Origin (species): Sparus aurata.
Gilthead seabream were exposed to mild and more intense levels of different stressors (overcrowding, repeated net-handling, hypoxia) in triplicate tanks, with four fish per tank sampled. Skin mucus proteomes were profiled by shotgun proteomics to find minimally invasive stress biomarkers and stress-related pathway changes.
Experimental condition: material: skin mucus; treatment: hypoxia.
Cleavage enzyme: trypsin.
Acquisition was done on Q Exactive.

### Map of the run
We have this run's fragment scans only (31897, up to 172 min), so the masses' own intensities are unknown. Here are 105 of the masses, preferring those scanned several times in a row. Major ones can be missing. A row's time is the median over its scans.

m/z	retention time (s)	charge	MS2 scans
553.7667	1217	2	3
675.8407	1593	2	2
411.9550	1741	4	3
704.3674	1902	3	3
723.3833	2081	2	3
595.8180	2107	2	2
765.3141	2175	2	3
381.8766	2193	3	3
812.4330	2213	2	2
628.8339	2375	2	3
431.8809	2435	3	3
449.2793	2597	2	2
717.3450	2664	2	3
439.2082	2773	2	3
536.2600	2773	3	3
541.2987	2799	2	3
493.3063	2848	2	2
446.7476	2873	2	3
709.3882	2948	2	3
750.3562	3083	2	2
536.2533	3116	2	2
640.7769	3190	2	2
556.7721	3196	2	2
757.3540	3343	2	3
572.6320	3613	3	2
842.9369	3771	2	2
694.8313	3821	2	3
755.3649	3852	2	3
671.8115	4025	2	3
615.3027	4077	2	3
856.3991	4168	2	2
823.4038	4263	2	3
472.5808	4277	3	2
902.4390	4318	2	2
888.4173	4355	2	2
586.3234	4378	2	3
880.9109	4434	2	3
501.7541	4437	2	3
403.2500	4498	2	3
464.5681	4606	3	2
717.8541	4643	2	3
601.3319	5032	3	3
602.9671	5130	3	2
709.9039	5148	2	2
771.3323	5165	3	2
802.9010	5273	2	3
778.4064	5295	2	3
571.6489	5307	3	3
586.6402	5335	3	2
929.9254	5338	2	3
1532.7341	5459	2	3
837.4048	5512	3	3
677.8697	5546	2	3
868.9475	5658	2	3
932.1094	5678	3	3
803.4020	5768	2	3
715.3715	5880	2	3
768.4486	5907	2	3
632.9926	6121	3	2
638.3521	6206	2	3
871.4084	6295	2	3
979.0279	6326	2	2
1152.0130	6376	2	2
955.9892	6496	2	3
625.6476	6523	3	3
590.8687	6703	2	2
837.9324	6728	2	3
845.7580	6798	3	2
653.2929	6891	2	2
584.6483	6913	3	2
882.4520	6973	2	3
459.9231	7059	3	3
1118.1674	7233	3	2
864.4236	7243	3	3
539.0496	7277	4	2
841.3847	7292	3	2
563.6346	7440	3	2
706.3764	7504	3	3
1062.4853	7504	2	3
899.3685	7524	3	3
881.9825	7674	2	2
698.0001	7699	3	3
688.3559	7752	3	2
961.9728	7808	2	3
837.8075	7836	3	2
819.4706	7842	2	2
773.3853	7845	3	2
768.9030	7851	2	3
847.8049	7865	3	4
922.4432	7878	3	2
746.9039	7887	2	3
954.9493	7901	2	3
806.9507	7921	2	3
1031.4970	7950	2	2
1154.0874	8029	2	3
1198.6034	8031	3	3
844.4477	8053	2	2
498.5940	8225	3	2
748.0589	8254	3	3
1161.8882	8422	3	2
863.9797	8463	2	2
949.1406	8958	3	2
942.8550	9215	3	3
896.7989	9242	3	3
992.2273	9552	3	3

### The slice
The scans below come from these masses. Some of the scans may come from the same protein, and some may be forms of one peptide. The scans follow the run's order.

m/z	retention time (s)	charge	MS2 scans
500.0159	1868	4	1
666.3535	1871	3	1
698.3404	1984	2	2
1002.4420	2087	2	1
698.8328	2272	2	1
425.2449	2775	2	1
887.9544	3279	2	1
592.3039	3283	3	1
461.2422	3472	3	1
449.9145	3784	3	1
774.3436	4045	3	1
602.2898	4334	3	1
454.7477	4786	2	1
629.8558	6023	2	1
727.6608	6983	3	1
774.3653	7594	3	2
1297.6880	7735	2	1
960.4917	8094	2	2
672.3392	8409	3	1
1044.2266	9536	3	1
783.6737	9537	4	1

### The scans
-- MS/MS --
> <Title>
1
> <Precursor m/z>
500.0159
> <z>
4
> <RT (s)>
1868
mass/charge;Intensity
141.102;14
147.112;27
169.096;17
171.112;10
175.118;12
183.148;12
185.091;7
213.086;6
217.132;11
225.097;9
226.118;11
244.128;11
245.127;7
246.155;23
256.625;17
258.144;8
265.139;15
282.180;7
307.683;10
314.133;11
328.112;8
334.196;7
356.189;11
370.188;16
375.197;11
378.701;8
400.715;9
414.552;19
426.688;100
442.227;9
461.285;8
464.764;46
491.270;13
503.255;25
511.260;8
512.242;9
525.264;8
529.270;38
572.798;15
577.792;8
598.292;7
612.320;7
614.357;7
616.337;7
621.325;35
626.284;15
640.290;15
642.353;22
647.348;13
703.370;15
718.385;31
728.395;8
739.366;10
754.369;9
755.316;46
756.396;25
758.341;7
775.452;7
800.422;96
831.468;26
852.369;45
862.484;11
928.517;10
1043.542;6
Sequence: KREDINPTDKPSIQEAR [99%]
Source protein: Carboxymethylenebutenolidase homolog (CMBL, A0A671XEN8)
Assigned peaks: 175.118: y1; 185.091: int(PS); 244.128: int(DK); 246.155: y2; 256.625: b4-NH3++; 265.139: b4++; 314.133: int(PTD); 370.188: b6-NH3++; 375.197: y3; 378.701: b6++; 400.715: y7++; 414.552: y11+++; 442.227: int(PTDK); 464.764: y8++; 503.255: y4; 511.260: b4-H2O; 512.242: b4-NH3; 529.270: b4; 572.798: y10++; 612.320: y11-H2O++; 614.357: a5; 616.337: y5; 621.325: y11++; 642.353: b5; 703.370: y6; 739.366: b6-NH3; 756.396: b6; 800.422: y7; 928.517: y8; 1043.542: y9

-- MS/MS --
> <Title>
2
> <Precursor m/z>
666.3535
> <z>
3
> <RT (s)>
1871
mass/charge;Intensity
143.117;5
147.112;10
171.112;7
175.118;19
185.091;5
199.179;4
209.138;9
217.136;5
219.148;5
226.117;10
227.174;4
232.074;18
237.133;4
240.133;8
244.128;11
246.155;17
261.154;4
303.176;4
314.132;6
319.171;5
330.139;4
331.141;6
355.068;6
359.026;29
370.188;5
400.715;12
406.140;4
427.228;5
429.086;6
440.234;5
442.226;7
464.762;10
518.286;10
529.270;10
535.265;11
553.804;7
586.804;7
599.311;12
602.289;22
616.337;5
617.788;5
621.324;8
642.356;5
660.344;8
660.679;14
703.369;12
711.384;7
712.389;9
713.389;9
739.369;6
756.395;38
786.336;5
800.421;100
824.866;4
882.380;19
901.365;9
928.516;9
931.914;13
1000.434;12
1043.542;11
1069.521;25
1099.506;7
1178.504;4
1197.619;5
Same neutral mass as scan 1, in a different charge state and at about the same time. Recurring here: that scan's y5, y6, y7, y7++, y8, y8++, y9 and y11++.
Sequence: KREDINPTDKPSIQEAR [99%]
Source protein: Carboxymethylenebutenolidase homolog (CMBL, A0A671XEN8)
Assigned peaks: 175.118: y1; 185.091: int(PS); 244.128: int(DK); 246.155: y2; 314.132: int(PTD); 370.188: b6-NH3++; 400.715: y7++; 427.228: b7++; 442.226: int(PTDK); 464.762: y8++; 529.270: b4; 535.265: b9++; 599.311: b10++; 616.337: y5; 621.324: y11++; 642.356: b5; 660.344: parent-H2O+++; 660.679: parent-NH3+++; 703.369: y6; 739.369: b6-NH3; 756.395: b6; 800.421: y7; 928.516: y8; 1043.542: y9; 1069.521: b9; 1197.619: b10

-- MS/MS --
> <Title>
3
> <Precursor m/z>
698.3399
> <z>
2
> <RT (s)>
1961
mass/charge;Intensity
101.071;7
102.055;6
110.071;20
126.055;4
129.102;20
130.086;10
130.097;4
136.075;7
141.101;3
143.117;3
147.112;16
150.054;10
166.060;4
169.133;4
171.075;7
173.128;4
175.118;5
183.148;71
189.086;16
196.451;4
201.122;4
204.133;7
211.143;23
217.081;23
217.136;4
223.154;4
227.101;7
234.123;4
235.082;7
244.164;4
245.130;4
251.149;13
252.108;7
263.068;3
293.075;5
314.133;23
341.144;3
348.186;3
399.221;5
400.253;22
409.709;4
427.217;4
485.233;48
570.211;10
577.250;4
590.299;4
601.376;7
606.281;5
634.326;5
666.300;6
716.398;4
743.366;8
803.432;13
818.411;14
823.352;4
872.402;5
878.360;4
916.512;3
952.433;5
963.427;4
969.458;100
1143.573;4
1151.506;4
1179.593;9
Sequence: SEPIPENNDGPVK [99%]
Source protein: Protein disulfide-isomerase (PDIA3, A0A671XUZ4)
Assigned peaks: 102.055: E immonium; 129.102: y1-H2O; 130.086: y1-NH3; 147.112: y1; 183.148: int(PI-CO); 189.086: a2; 211.143: int(PI); 217.081: b2; 227.101: int(EP); 314.133: b3; 341.144: int(PEN); 399.221: a4; 400.253: y4; 427.217: b4; 485.233: y9++; 570.211: int(PENND); 590.299: y11++; 743.366: y7; 872.402: y8; 952.433: y9-NH3; 969.458: y9; 1179.593: y11

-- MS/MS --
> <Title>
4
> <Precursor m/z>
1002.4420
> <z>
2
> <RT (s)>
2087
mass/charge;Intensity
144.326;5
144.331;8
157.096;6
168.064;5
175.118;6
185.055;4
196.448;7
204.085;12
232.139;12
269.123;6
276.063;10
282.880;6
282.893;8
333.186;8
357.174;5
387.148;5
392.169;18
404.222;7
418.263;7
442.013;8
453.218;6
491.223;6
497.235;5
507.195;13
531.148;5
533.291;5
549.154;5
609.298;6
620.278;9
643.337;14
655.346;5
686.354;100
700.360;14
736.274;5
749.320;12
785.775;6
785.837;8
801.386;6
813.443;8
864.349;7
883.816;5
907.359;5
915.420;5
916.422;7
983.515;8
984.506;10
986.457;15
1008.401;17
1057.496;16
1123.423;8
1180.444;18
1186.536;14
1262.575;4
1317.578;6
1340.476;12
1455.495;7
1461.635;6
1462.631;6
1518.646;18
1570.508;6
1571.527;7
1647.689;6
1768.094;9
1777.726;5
Sequence: VGAEEGGSMEAANDPGQATGR [99%]
Source protein: Arkadia (rnf111) N-terminal like PKA signaling regulator 2n (ARK2N, A0A671TM29)
Assigned peaks: 157.096: b2; 175.118: y1; 232.139: y2; 333.186: y3; 357.174: b4; 387.148: int(GAEE); 404.222: y4; 686.354: y7; 801.386: y8; 915.420: y9; 986.457: y10; 1057.496: y11; 1186.536: y12; 1317.578: y13; 1461.635: y15; 1462.631: y15 13C; 1518.646: y16; 1647.689: y17

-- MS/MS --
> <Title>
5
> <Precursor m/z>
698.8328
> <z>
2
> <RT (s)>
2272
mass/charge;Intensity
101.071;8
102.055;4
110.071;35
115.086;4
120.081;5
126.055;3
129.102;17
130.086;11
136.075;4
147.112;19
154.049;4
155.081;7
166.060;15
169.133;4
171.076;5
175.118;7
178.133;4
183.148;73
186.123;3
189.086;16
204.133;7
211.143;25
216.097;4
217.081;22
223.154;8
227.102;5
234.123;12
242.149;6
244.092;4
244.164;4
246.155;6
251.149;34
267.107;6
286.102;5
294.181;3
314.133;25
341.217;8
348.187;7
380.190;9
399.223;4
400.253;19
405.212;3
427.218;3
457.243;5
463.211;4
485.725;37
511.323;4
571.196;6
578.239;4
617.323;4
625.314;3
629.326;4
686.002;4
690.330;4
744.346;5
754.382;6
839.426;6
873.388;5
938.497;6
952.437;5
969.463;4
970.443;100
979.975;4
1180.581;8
Relative to scan 3, this peptide measures about 0.99 Da heavier. The peaks in common include scan 3's b2, b3, b4, y1 and y4. Moved by the same mass, divided by the ion's charge: that scan's y7 to 744.346, y8 to 873.388, y9 to 970.443, y9++ to 485.725, y11 to 1180.581.
Sequence: SEPIPEN[+0.9840]NDGPVK [90%] / SEPIPENN[+0.9840]DGPVK [10%]
Source protein: Protein disulfide-isomerase (PDIA3, A0A671XUZ4)
Assigned peaks for the first candidate: 102.055: E immonium; 129.102: y1-H2O; 130.086: y1-NH3; 147.112: y1; 189.086: a2; 217.081: b2; 314.133: b3; 399.223: a4; 400.253: y4; 427.218: b4; 485.725: y9++; 571.196: int(PEN[+0.9840]ND); 629.326: y6; 744.346: y7; 873.388: y8; 952.437: y9-H2O; 970.443: y9; 1180.581: y11

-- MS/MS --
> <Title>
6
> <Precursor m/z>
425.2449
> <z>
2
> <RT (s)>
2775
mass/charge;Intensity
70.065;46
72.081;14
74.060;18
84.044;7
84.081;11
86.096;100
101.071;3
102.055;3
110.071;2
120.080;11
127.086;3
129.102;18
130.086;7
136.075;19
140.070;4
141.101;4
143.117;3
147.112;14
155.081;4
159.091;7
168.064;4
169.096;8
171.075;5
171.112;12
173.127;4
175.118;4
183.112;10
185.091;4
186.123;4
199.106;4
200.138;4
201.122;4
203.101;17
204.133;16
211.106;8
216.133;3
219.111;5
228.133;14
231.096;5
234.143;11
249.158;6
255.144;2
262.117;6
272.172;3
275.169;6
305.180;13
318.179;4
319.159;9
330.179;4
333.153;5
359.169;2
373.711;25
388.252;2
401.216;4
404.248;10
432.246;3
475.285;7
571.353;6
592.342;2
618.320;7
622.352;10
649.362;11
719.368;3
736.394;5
Sequence: LNFAVASK [99%]
Source protein: Protein disulfide-isomerase (PDIA3, A0A671XUZ4)
Assigned peaks: 72.081: V immonium; 84.081: K-NH3 immonium; 86.096: L/I immonium; 120.080: F immonium; 129.102: y1-H2O; 130.086: y1-NH3; 147.112: y1; 200.138: a2; 211.106: b2-NH3; 216.133: y2-H2O; 228.133: b2; 234.143: y2; 305.180: y3; 318.179: int(FAV); 333.153: int(NFA); 404.248: y4; 475.285: y5; 622.352: y6; 719.368: y7-NH3; 736.394: y7

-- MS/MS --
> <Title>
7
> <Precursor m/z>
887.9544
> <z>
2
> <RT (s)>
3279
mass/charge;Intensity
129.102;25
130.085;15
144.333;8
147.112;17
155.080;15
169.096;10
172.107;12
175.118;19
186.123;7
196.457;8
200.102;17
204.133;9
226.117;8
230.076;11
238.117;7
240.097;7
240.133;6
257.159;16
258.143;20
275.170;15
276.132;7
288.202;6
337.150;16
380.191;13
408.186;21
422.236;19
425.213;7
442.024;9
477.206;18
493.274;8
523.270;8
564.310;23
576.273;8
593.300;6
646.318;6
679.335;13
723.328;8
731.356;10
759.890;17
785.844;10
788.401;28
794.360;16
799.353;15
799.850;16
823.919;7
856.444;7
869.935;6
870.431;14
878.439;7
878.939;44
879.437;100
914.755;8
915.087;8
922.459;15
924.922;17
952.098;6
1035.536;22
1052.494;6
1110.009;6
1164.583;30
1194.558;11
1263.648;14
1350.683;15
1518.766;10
Sequence: QAGPASVELKDDAAFQK [99%]
Source protein: Protein disulfide-isomerase (PDIA3, A0A671XUZ4)
Assigned peaks: 129.102: y1-H2O; 130.085: y1-NH3; 147.112: y1; 155.080: int(GP); 169.096: int(PA); 172.107: a2; 200.102: b2; 226.117: int(AGP); 240.097: b3-NH3; 257.159: y2-H2O; 258.143: y2-NH3; 275.170: y2; 276.132: int(FQ); 337.150: b4-NH3; 408.186: b5-NH3; 422.236: y3; 425.213: b5; 493.274: y4; 564.310: y5; 593.300: b7-H2O; 679.335: y6; 723.328: b8-NH3; 759.890: y14++; 788.401: y15++; 794.360: y7; 823.919: y16++; 878.939: parent-H2O++; 879.437: parent-NH3++; 922.459: y8; 1035.536: y9; 1164.583: y10; 1194.558: b12-NH3; 1263.648: y11; 1350.683: y12; 1518.766: y14

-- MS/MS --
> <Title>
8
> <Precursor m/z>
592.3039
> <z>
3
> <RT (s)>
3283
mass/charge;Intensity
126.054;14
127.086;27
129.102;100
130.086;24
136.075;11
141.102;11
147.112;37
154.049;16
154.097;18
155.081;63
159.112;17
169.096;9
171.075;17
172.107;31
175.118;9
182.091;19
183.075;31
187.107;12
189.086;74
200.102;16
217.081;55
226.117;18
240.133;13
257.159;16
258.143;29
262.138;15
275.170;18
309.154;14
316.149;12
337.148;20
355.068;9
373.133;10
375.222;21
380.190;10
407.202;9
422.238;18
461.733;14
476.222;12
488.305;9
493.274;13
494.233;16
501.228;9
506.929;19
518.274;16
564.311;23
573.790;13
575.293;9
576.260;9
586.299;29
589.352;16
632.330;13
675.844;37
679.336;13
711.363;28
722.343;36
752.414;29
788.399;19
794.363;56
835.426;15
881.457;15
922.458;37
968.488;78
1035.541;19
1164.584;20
The same neutral mass as scan 7, at another charge and at about the same time. Shared peaks include scan 7's y4, y5, y6, y7, y8, y9, y10 and y15++.
Sequence: QAGPASVELKDDAAFQK [99%]
Source protein: Protein disulfide-isomerase (PDIA3, A0A671XUZ4)
Assigned peaks: 127.086: int(GP-CO); 129.102: y1-H2O; 130.086: y1-NH3; 141.102: int(PA-CO); 147.112: y1; 155.081: int(GP); 159.112: int(SV-CO); 169.096: int(PA); 172.107: a2; 182.091: b2-H2O; 183.075: b2-NH3; 187.107: int(SV); 200.102: b2; 226.117: int(AGP); 257.159: y2-H2O; 258.143: y2-NH3; 275.170: y2; 316.149: int(SVE); 337.148: b4-NH3; 373.133: int(DDAA); 407.202: b5-H2O; 422.238: y3; 461.733: y8++; 493.274: y4; 494.233: b6-H2O; 506.929: y14+++; 518.274: y9++; 564.311: y5; 573.790: y10-H2O++; 586.299: parent-H2O+++; 632.330: y11++; 675.844: y12++; 679.336: y6; 711.363: y13++; 722.343: b8-H2O; 788.399: y15++; 794.363: y7; 835.426: b9-H2O; 922.458: y8; 1035.541: y9; 1164.584: y10
Further peaks fit a co-eluting peptide: SESEYTILDK (2+, m/z 592.79): 217.081: b2; 262.138: y2; 375.222: y3; 488.305: y4; 589.352: y5; 752.414: y6; 881.457: y7; 968.488: y8

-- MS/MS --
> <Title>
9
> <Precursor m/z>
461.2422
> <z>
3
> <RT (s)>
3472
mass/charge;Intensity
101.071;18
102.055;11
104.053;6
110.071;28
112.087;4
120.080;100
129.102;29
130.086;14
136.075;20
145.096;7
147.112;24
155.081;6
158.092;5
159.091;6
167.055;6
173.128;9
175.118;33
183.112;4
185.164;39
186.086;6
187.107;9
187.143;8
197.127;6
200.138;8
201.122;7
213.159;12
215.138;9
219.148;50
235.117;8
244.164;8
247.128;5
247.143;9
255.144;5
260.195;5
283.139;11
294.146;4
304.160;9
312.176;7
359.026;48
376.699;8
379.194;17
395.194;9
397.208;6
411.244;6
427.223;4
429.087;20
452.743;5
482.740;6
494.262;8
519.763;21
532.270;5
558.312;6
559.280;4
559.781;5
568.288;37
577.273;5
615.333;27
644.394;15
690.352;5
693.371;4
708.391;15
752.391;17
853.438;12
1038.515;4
Sequence: VFPGQTHGFVHR [99%]
Source protein: Carboxymethylenebutenolidase homolog (CMBL, A0A671XEN8)
Assigned peaks: 101.071: Q immonium; 110.071: H immonium; 112.087: R-NH3 immonium; 120.080: F immonium; 155.081: int(PG); 158.092: y1-NH3; 175.118: y1; 186.086: int(GQ); 219.148: a2; 247.143: b2; 283.139: int(PGQ); 312.176: y2; 376.699: y6++; 379.194: y10+++; 411.244: y3; 427.223: y7++; 482.740: y8-NH3++; 519.763: y9++; 558.312: y4; 559.280: y10-H2O++; 559.781: y10-H2O++ 13C; 568.288: y10++; 615.333: y5; 752.391: y6; 853.438: y7; 1038.515: y9

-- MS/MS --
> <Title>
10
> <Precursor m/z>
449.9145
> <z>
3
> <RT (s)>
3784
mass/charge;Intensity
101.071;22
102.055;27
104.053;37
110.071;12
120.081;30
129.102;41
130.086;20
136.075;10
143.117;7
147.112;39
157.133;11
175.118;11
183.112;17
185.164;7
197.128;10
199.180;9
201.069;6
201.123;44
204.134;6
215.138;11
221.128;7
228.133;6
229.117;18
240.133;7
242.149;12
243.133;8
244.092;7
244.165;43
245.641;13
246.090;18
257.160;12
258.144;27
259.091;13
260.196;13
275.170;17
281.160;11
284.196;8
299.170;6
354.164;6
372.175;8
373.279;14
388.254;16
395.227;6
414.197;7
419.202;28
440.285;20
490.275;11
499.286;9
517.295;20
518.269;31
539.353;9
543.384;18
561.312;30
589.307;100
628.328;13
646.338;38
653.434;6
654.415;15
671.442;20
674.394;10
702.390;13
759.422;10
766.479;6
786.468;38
Sequence: FRDVAIEELQK [99%]
Source protein: Ubiquitin-conjugating enzyme E2 variant 3-like (uevld, A0A671XVE8)
Assigned peaks: 101.071: Q immonium; 102.055: E immonium; 120.081: F immonium; 129.102: y1-H2O; 130.086: y1-NH3; 147.112: y1; 257.160: y2-H2O; 258.144: y2-NH3; 275.170: y2; 284.196: int(VAI); 354.164: int(IEE-H2O); 372.175: int(IEE); 388.254: y3; 419.202: b3; 490.275: a4; 499.286: y4-H2O; 517.295: y4; 518.269: b4; 561.312: a5; 589.307: b5; 628.328: y5-H2O; 646.338: y5; 674.394: a6; 702.390: b6; 759.422: y6

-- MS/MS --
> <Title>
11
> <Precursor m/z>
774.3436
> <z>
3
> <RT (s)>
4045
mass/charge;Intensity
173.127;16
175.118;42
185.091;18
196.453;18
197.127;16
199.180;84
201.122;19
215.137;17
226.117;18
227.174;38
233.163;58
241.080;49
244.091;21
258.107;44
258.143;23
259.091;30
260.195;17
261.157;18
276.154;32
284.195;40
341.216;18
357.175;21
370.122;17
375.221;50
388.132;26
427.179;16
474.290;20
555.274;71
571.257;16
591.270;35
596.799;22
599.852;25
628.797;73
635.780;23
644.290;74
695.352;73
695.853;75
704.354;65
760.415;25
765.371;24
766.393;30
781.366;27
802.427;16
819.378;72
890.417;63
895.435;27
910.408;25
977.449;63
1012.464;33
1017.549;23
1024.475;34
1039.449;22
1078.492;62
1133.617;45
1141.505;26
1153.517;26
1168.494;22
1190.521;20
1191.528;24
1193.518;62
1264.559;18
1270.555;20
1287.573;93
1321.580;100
Sequence: KPDDVPEEEEEEEEYVVEK [99%]
Source protein: a variant or close relative of Chromobox 1 (cbx1a, A0A671TY86)
Assigned peaks: 258.143: y2-H2O; 276.154: y2; 375.221: y3; 474.290: y4; 555.274: b5; 766.393: y6; 781.366: b7; 895.435: y7; 910.408: b8; 1024.475: y8; 1039.449: b9; 1153.517: y9; 1168.494: b10; 1264.559: y10-H2O
Further peaks fit a co-eluting peptide: ILGADTSADLEETGR (2+, m/z 774.38): 175.118: y1; 227.174: b2; 284.195: b3; 591.270: y5; 704.354: y6; 819.378: y7; 890.417: y8; 977.449: y9; 1078.492: y10; 1193.518: y11; 1321.580: y13

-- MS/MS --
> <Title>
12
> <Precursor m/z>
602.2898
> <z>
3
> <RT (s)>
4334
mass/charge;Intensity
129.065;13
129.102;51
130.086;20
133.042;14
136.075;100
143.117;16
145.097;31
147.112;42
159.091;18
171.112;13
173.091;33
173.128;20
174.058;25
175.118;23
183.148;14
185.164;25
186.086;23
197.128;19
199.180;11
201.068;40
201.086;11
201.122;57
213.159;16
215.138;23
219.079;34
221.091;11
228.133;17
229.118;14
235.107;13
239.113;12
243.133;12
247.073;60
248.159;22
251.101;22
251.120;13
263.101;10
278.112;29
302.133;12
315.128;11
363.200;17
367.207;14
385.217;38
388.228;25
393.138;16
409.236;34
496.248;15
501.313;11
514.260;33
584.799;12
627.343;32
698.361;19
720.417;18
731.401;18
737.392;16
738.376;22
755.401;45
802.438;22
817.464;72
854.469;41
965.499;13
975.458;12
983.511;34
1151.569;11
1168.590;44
Sequence: MDYGGLGQEVQIEHTK [99%]
Source protein: Carboxymethylenebutenolidase homolog (CMBL, A0A671XEN8)
Assigned peaks: 129.102: y1-H2O; 130.086: y1-NH3; 136.075: Y immonium; 143.117: int(GL-CO); 147.112: y1; 171.112: int(GL); 186.086: int(GQ); 201.122: int(EV-CO); 215.138: int(IE-CO); 219.079: a2; 221.091: int(YG); 228.133: int(VQ); 229.118: int(EV); 239.113: int(HT); 243.133: int(IE); 247.073: b2; 248.159: y2; 278.112: int(YGG); 315.128: int(GQE); 367.207: y3-H2O; 385.217: y3; 393.138: int(DYGG); 496.248: y4-H2O; 514.260: y4; 584.799: y10++; 627.343: y5; 698.361: y13++; 737.392: y6-H2O; 738.376: y6-NH3; 755.401: y6; 854.469: y7; 965.499: y8-H2O; 983.511: y8; 1151.569: y10-NH3; 1168.590: y10

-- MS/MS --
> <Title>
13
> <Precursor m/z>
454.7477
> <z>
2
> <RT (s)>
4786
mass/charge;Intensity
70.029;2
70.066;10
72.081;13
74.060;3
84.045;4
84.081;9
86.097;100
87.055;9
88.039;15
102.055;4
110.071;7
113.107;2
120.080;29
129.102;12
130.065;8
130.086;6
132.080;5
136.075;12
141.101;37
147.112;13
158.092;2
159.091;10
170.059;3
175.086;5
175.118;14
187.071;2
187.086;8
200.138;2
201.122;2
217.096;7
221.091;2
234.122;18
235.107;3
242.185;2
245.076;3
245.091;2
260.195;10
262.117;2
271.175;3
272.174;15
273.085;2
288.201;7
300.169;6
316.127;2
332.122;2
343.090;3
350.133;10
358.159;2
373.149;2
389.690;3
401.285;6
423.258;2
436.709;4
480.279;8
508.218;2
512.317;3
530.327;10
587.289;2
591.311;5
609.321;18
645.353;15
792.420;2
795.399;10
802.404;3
Sequence: LWEGYLK [99%]
Source protein: Glutathione S-transferase rho (LOC115578778, A0A671U177)
Assigned peaks: 84.045: E-H2O immonium; 84.081: K-NH3 immonium; 86.097: L/I immonium; 102.055: E immonium; 129.102: y1-H2O; 130.086: y1-NH3; 136.075: Y immonium; 147.112: y1; 159.091: W immonium; 187.071: int(EG); 221.091: int(GY); 242.185: y2-H2O; 260.195: y2; 272.174: a2; 300.169: b2; 316.127: int(WE); 332.122: int(EGY-H2O); 350.133: int(EGY); 373.149: int(WEG); 389.690: y6-NH3++; 423.258: y3; 480.279: y4; 591.311: y5-H2O; 609.321: y5; 795.399: y6

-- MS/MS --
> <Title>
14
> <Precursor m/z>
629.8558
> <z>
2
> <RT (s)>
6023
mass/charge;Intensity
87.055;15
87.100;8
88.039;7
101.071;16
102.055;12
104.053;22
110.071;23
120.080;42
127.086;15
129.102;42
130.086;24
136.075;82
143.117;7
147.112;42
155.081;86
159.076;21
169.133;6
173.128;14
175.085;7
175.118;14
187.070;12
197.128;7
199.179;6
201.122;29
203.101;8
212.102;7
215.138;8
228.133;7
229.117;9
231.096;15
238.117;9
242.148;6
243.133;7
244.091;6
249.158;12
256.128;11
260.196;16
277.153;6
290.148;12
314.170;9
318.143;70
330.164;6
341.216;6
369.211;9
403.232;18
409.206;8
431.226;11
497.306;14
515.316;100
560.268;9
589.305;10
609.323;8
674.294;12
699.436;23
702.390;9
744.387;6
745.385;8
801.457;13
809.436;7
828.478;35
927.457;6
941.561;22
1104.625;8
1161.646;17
Sequence: PGYLEALPGTLK [90%]
Assigned peaks: 102.055: E immonium; 127.086: a2; 129.102: y1-H2O; 130.086: y1-NH3; 136.075: Y immonium; 147.112: y1; 155.081: b2; 159.076: int(GT); 197.128: int(TL-H2O); 215.138: int(TL); 238.117: int(PGT-H2O); 243.133: int(LE); 249.158: int(YL-CO); 256.128: int(PGT); 260.196: y2; 277.153: int(YL); 290.148: a3; 314.170: int(LEA); 318.143: b3; 341.216: y7-H2O++; 369.211: int(LPGT); 403.232: a4; 431.226: b4; 497.306: y5-H2O; 515.316: y5; 560.268: b5; 699.436: y7; 744.387: b7; 828.478: y8; 941.561: y9; 1104.625: y10; 1161.646: y11

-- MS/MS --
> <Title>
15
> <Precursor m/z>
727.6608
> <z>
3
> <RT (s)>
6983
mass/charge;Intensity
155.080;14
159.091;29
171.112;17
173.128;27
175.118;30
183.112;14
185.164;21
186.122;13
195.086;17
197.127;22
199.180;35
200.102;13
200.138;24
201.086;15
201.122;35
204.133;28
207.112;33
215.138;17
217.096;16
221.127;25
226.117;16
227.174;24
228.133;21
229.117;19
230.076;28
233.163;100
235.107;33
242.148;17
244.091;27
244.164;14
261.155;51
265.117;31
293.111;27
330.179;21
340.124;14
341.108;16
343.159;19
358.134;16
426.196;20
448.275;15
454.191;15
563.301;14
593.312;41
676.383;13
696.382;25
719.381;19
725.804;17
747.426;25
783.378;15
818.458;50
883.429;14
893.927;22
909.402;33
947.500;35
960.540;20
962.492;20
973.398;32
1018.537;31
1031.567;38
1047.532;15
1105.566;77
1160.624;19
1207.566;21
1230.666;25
Sequence: FIQDNIFGIC[+57.0215]PHM[+15.9949]TDDNK [60%]
Source protein: Protein disulfide-isomerase (PDIA3, A0A671XUZ4), if the peptide is right
Assigned peaks: 233.163: a2; 261.155: b2; 725.804: y12++; 909.402: y8-CH4SO; 973.398: y8
Further peaks fit a co-eluting peptide: FSISAEAALDSTLK (2+, m/z 726.88): 235.107: b2; 448.275: y4; 563.301: y5; 676.383: y6; 747.426: y7; 818.458: y8; 947.500: y9; 1018.537: y10; 1105.566: y11

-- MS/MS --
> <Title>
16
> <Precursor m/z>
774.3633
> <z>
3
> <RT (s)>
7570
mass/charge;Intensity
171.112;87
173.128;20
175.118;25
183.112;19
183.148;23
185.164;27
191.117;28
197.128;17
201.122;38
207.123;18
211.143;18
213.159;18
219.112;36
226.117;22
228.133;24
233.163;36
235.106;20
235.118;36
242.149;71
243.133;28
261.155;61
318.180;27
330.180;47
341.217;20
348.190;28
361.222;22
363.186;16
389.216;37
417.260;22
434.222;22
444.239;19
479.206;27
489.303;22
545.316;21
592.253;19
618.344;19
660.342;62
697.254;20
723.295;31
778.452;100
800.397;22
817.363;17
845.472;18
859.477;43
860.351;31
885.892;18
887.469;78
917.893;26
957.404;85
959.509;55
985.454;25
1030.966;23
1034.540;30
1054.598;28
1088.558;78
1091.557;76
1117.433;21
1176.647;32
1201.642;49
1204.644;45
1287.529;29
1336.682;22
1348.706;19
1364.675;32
Sequence: RFIQDNIFGIC[+57.0215]PHMTDDNK [99%]
Source protein: Protein disulfide-isomerase (PDIA3, A0A671XUZ4)
Assigned peaks: 261.155: y2; 318.180: int(IFG); 389.216: int(FIQ); 417.260: b3; 444.239: b7++; 479.206: y8++; 545.316: b4; 592.253: y5; 660.342: b5; 697.254: int(PHMTDD); 723.295: y6; 859.477: a7; 860.351: y7; 887.469: b7; 957.404: y8; 1030.966: b17++; 1034.540: b8; 1091.557: b9; 1117.433: y9; 1176.647: a10; 1204.644: b10; 1287.529: y11; 1336.682: a11; 1364.675: b11
Further peaks fit a co-eluting peptide: ISFLENNLEQLTK (2+, m/z 774.92): 201.122: b2; 348.190: b3; 489.303: y4; 618.344: y5; 845.472: y7; 959.509: y8; 1088.558: y9; 1201.642: y10; 1348.706: y11

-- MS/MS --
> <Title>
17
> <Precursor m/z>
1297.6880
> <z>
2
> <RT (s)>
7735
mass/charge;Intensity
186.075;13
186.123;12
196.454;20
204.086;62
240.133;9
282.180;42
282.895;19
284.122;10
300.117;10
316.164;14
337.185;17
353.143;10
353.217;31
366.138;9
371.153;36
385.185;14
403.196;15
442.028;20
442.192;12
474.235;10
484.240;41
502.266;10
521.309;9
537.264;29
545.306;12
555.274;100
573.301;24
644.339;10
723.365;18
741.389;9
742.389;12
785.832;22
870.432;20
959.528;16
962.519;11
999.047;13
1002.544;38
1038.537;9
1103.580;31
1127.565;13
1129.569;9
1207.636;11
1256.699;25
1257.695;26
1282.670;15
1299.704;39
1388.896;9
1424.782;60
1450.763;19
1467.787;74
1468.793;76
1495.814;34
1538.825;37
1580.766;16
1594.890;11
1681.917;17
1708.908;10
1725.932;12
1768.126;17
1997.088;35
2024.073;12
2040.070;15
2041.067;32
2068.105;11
Sequence: [+42.0106]-SFRVRC[+57.0215]FLVFLTFYVQGGLSR [45%] / SDPALAPAFSVAPAPVTPSAQIMRAK isolated at M+1 [25%]
Source protein: Inter-alpha-trypsin inhibitor heavy chain family member 6 (itih6, A0A671UIW4), if the peptide is right
Assigned peaks for the first candidate: 1127.565: y10; 1207.636: b9; 1450.763: b11-NH3; 1467.787: b11; 1468.793: y13-H2O

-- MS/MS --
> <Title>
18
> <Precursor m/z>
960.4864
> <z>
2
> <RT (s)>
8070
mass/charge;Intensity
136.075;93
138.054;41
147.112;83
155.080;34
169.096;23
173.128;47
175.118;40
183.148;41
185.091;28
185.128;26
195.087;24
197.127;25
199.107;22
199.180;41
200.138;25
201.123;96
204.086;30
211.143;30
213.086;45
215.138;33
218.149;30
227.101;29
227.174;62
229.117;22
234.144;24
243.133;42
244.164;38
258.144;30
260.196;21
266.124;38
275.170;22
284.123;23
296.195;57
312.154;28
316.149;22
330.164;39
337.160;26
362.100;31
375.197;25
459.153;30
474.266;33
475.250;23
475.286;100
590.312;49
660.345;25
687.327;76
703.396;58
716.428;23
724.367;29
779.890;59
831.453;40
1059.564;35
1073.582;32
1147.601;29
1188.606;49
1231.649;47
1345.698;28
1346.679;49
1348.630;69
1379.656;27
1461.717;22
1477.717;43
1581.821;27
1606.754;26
Sequence: unassigned

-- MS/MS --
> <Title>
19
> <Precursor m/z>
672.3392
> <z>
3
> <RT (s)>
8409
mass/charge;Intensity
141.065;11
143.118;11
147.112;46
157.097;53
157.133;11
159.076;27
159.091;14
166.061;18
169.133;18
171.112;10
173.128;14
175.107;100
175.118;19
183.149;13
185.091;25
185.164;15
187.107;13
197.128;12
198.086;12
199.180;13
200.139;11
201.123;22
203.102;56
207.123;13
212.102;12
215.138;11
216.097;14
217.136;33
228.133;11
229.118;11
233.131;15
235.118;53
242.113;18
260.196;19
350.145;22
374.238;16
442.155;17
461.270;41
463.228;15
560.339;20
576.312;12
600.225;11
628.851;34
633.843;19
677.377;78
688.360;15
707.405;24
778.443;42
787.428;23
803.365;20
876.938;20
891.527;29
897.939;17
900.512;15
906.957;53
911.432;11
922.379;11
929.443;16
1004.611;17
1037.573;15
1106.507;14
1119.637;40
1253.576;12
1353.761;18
Sequence: TTGGTEDPHDLLAFVSNLK [99%]
Source protein: Ubiquitin-conjugating enzyme E2 variant 3-like (uevld, A0A671XVE8)
Assigned peaks: 141.065: int(TG-H2O); 147.112: y1; 159.076: int(TG); 175.107: a2; 185.091: b2-H2O; 187.107: int(VS); 198.086: int(TGG-H2O); 200.139: int(NL-CO); 201.123: int(DL-CO); 203.102: b2; 207.123: int(PH-CO); 216.097: int(TGG); 228.133: int(NL); 229.118: int(DL); 235.118: int(PH); 242.113: b3-H2O; 260.196: y2; 350.145: int(DPH); 374.238: y3; 461.270: y4; 463.228: int(PHDL); 560.339: y5; 576.312: int(PHDLL); 628.851: y11++; 677.377: y12++; 707.405: y6; 778.443: y7; 891.527: y8; 906.957: y17++; 1004.611: y9; 1119.637: y10

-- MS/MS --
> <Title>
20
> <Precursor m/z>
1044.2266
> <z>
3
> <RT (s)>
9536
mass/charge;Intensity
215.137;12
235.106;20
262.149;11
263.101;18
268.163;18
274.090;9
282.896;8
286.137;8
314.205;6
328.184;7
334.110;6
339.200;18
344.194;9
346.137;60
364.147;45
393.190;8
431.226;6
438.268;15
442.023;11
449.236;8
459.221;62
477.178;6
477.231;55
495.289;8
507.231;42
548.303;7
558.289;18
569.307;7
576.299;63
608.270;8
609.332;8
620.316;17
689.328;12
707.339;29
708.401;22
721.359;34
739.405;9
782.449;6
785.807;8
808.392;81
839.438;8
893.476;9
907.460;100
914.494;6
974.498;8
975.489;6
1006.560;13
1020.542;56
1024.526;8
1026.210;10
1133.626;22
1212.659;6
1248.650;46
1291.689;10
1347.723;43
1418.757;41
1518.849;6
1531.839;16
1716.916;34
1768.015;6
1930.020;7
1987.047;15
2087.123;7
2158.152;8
Sequence: DFTLVMPAVAVGNVGQLAVDLIVSTLNMSR [99%]
Source protein: Proteasome assembly chaperone 2 (PSMG2, A0A671TPV9)
Assigned peaks: 215.137: int(TL); 235.106: a2; 262.149: y2; 263.101: b2; 268.163: int(PAV); 286.137: int(AVD); 314.205: int(TLV); 328.184: int(VDL); 339.200: int(PAVA); 346.137: b3-H2O; 364.147: b3; 393.190: y3; 438.268: int(PAVAV); 449.236: a4; 459.221: b4-H2O; 477.231: b4; 495.289: int(PAVAVG); 507.231: y4; 548.303: a5; 558.289: b5-H2O; 576.299: b5; 620.316: y5; 689.328: b6-H2O; 707.339: b6; 721.359: y6; 808.392: y7; 907.460: y8; 974.498: b9; 1020.542: y9; 1133.626: y10; 1212.659: y24++; 1248.650: y11; 1347.723: y12; 1418.757: y13; 1531.839: y14; 1716.916: y16; 1930.020: y18; 1987.047: y19

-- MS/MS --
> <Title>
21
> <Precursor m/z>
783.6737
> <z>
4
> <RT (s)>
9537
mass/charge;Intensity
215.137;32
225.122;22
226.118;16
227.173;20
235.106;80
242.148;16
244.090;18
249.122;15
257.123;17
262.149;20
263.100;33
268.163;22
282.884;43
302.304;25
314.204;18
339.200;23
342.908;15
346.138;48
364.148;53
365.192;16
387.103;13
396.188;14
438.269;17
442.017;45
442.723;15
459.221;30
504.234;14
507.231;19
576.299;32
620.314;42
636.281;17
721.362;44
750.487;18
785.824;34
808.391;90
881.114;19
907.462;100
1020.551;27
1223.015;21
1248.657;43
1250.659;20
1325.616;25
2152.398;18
Sequence: DFTLVMPAVAVGNVGQLAVDLIVSTLNMSR isolated at M+1 [85%]
Source protein: Proteasome assembly chaperone 2 (PSMG2, A0A671TPV9)
Assigned peaks: 215.137: int(TL); 227.173: int(LI); 235.106: a2; 242.148: int(QL); 249.122: int(FT); 262.149: y2; 263.100: b2; 268.163: int(PAV); 314.204: int(TLV); 339.200: int(PAVA); 346.138: b3-H2O; 364.148: b3; 396.188: y7-NH3++; 438.269: int(PAVAV); 459.221: b4-H2O; 507.231: y4; 576.299: b5; 620.314: y5; 721.362: y6; 808.391: y7; 907.462: y8; 1020.551: y9; 1248.657: y11

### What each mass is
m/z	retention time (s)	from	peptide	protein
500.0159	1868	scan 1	KREDINPTDKPSIQEAR	CMBL
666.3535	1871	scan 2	KREDINPTDKPSIQEAR	CMBL
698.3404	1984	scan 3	SEPIPENNDGPVK	PDIA3
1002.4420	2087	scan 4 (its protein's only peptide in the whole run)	VGAEEGGSMEAANDPGQATGR	ARK2N (rests on one peptide)
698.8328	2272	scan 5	SEPIPEN[+0.9840]NDGPVK (site uncertain)	PDIA3
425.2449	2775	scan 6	LNFAVASK	PDIA3
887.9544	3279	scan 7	QAGPASVELKDDAAFQK	PDIA3
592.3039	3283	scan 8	QAGPASVELKDDAAFQK	PDIA3
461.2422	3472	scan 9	VFPGQTHGFVHR	CMBL
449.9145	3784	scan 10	FRDVAIEELQK	uevld
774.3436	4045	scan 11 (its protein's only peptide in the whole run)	KPDDVPEEEEEEEEYVVEK	a variant or close relative of cbx1a (rests on one peptide)
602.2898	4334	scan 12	MDYGGLGQEVQIEHTK	CMBL
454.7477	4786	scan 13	LWEGYLK	Glutathione S-transferase rho (A0A671U177)
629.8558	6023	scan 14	PGYLEALPGTLK	-
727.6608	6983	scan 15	FIQDNIFGIC[+57.0215]PHM[+15.9949]TDDNK (uncertain)	PDIA3, if the peptide is right
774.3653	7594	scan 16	RFIQDNIFGIC[+57.0215]PHMTDDNK	PDIA3
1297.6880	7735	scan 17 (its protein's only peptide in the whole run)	[+42.0106]-SFRVRC[+57.0215]FLVFLTFYVQGGLSR (only a guess)	itih6, if the peptide is right (rests on one peptide)
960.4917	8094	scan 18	unknown	-
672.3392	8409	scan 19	TTGGTEDPHDLLAFVSNLK	uevld
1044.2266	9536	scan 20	DFTLVMPAVAVGNVGQLAVDLIVSTLNMSR	PSMG2
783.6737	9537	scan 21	DFTLVMPAVAVGNVGQLAVDLIVSTLNMSR isolated at M+1	PSMG2

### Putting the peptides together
- Scans 1, 2, 9 and 12: 3 peptides of Carboxymethylenebutenolidase homolog (CMBL, A0A671XEN8). These scans cover residues 16-31 and 206-234 of its 245 residues.
- Scans 3, 5, 6, 7, 8 and 16: 4 peptides of Protein disulfide-isomerase (PDIA3, A0A671XUZ4). These scans cover residues 124-140, 227-245, 290-297 and 360-372 of its 504 residues. Scan 15 may belong here too.
- Scans 10 and 19: 2 peptides of Ubiquitin-conjugating enzyme E2 variant 3-like (uevld, A0A671XVE8). These scans cover residues 17-27 and 145-163 of its 470 residues.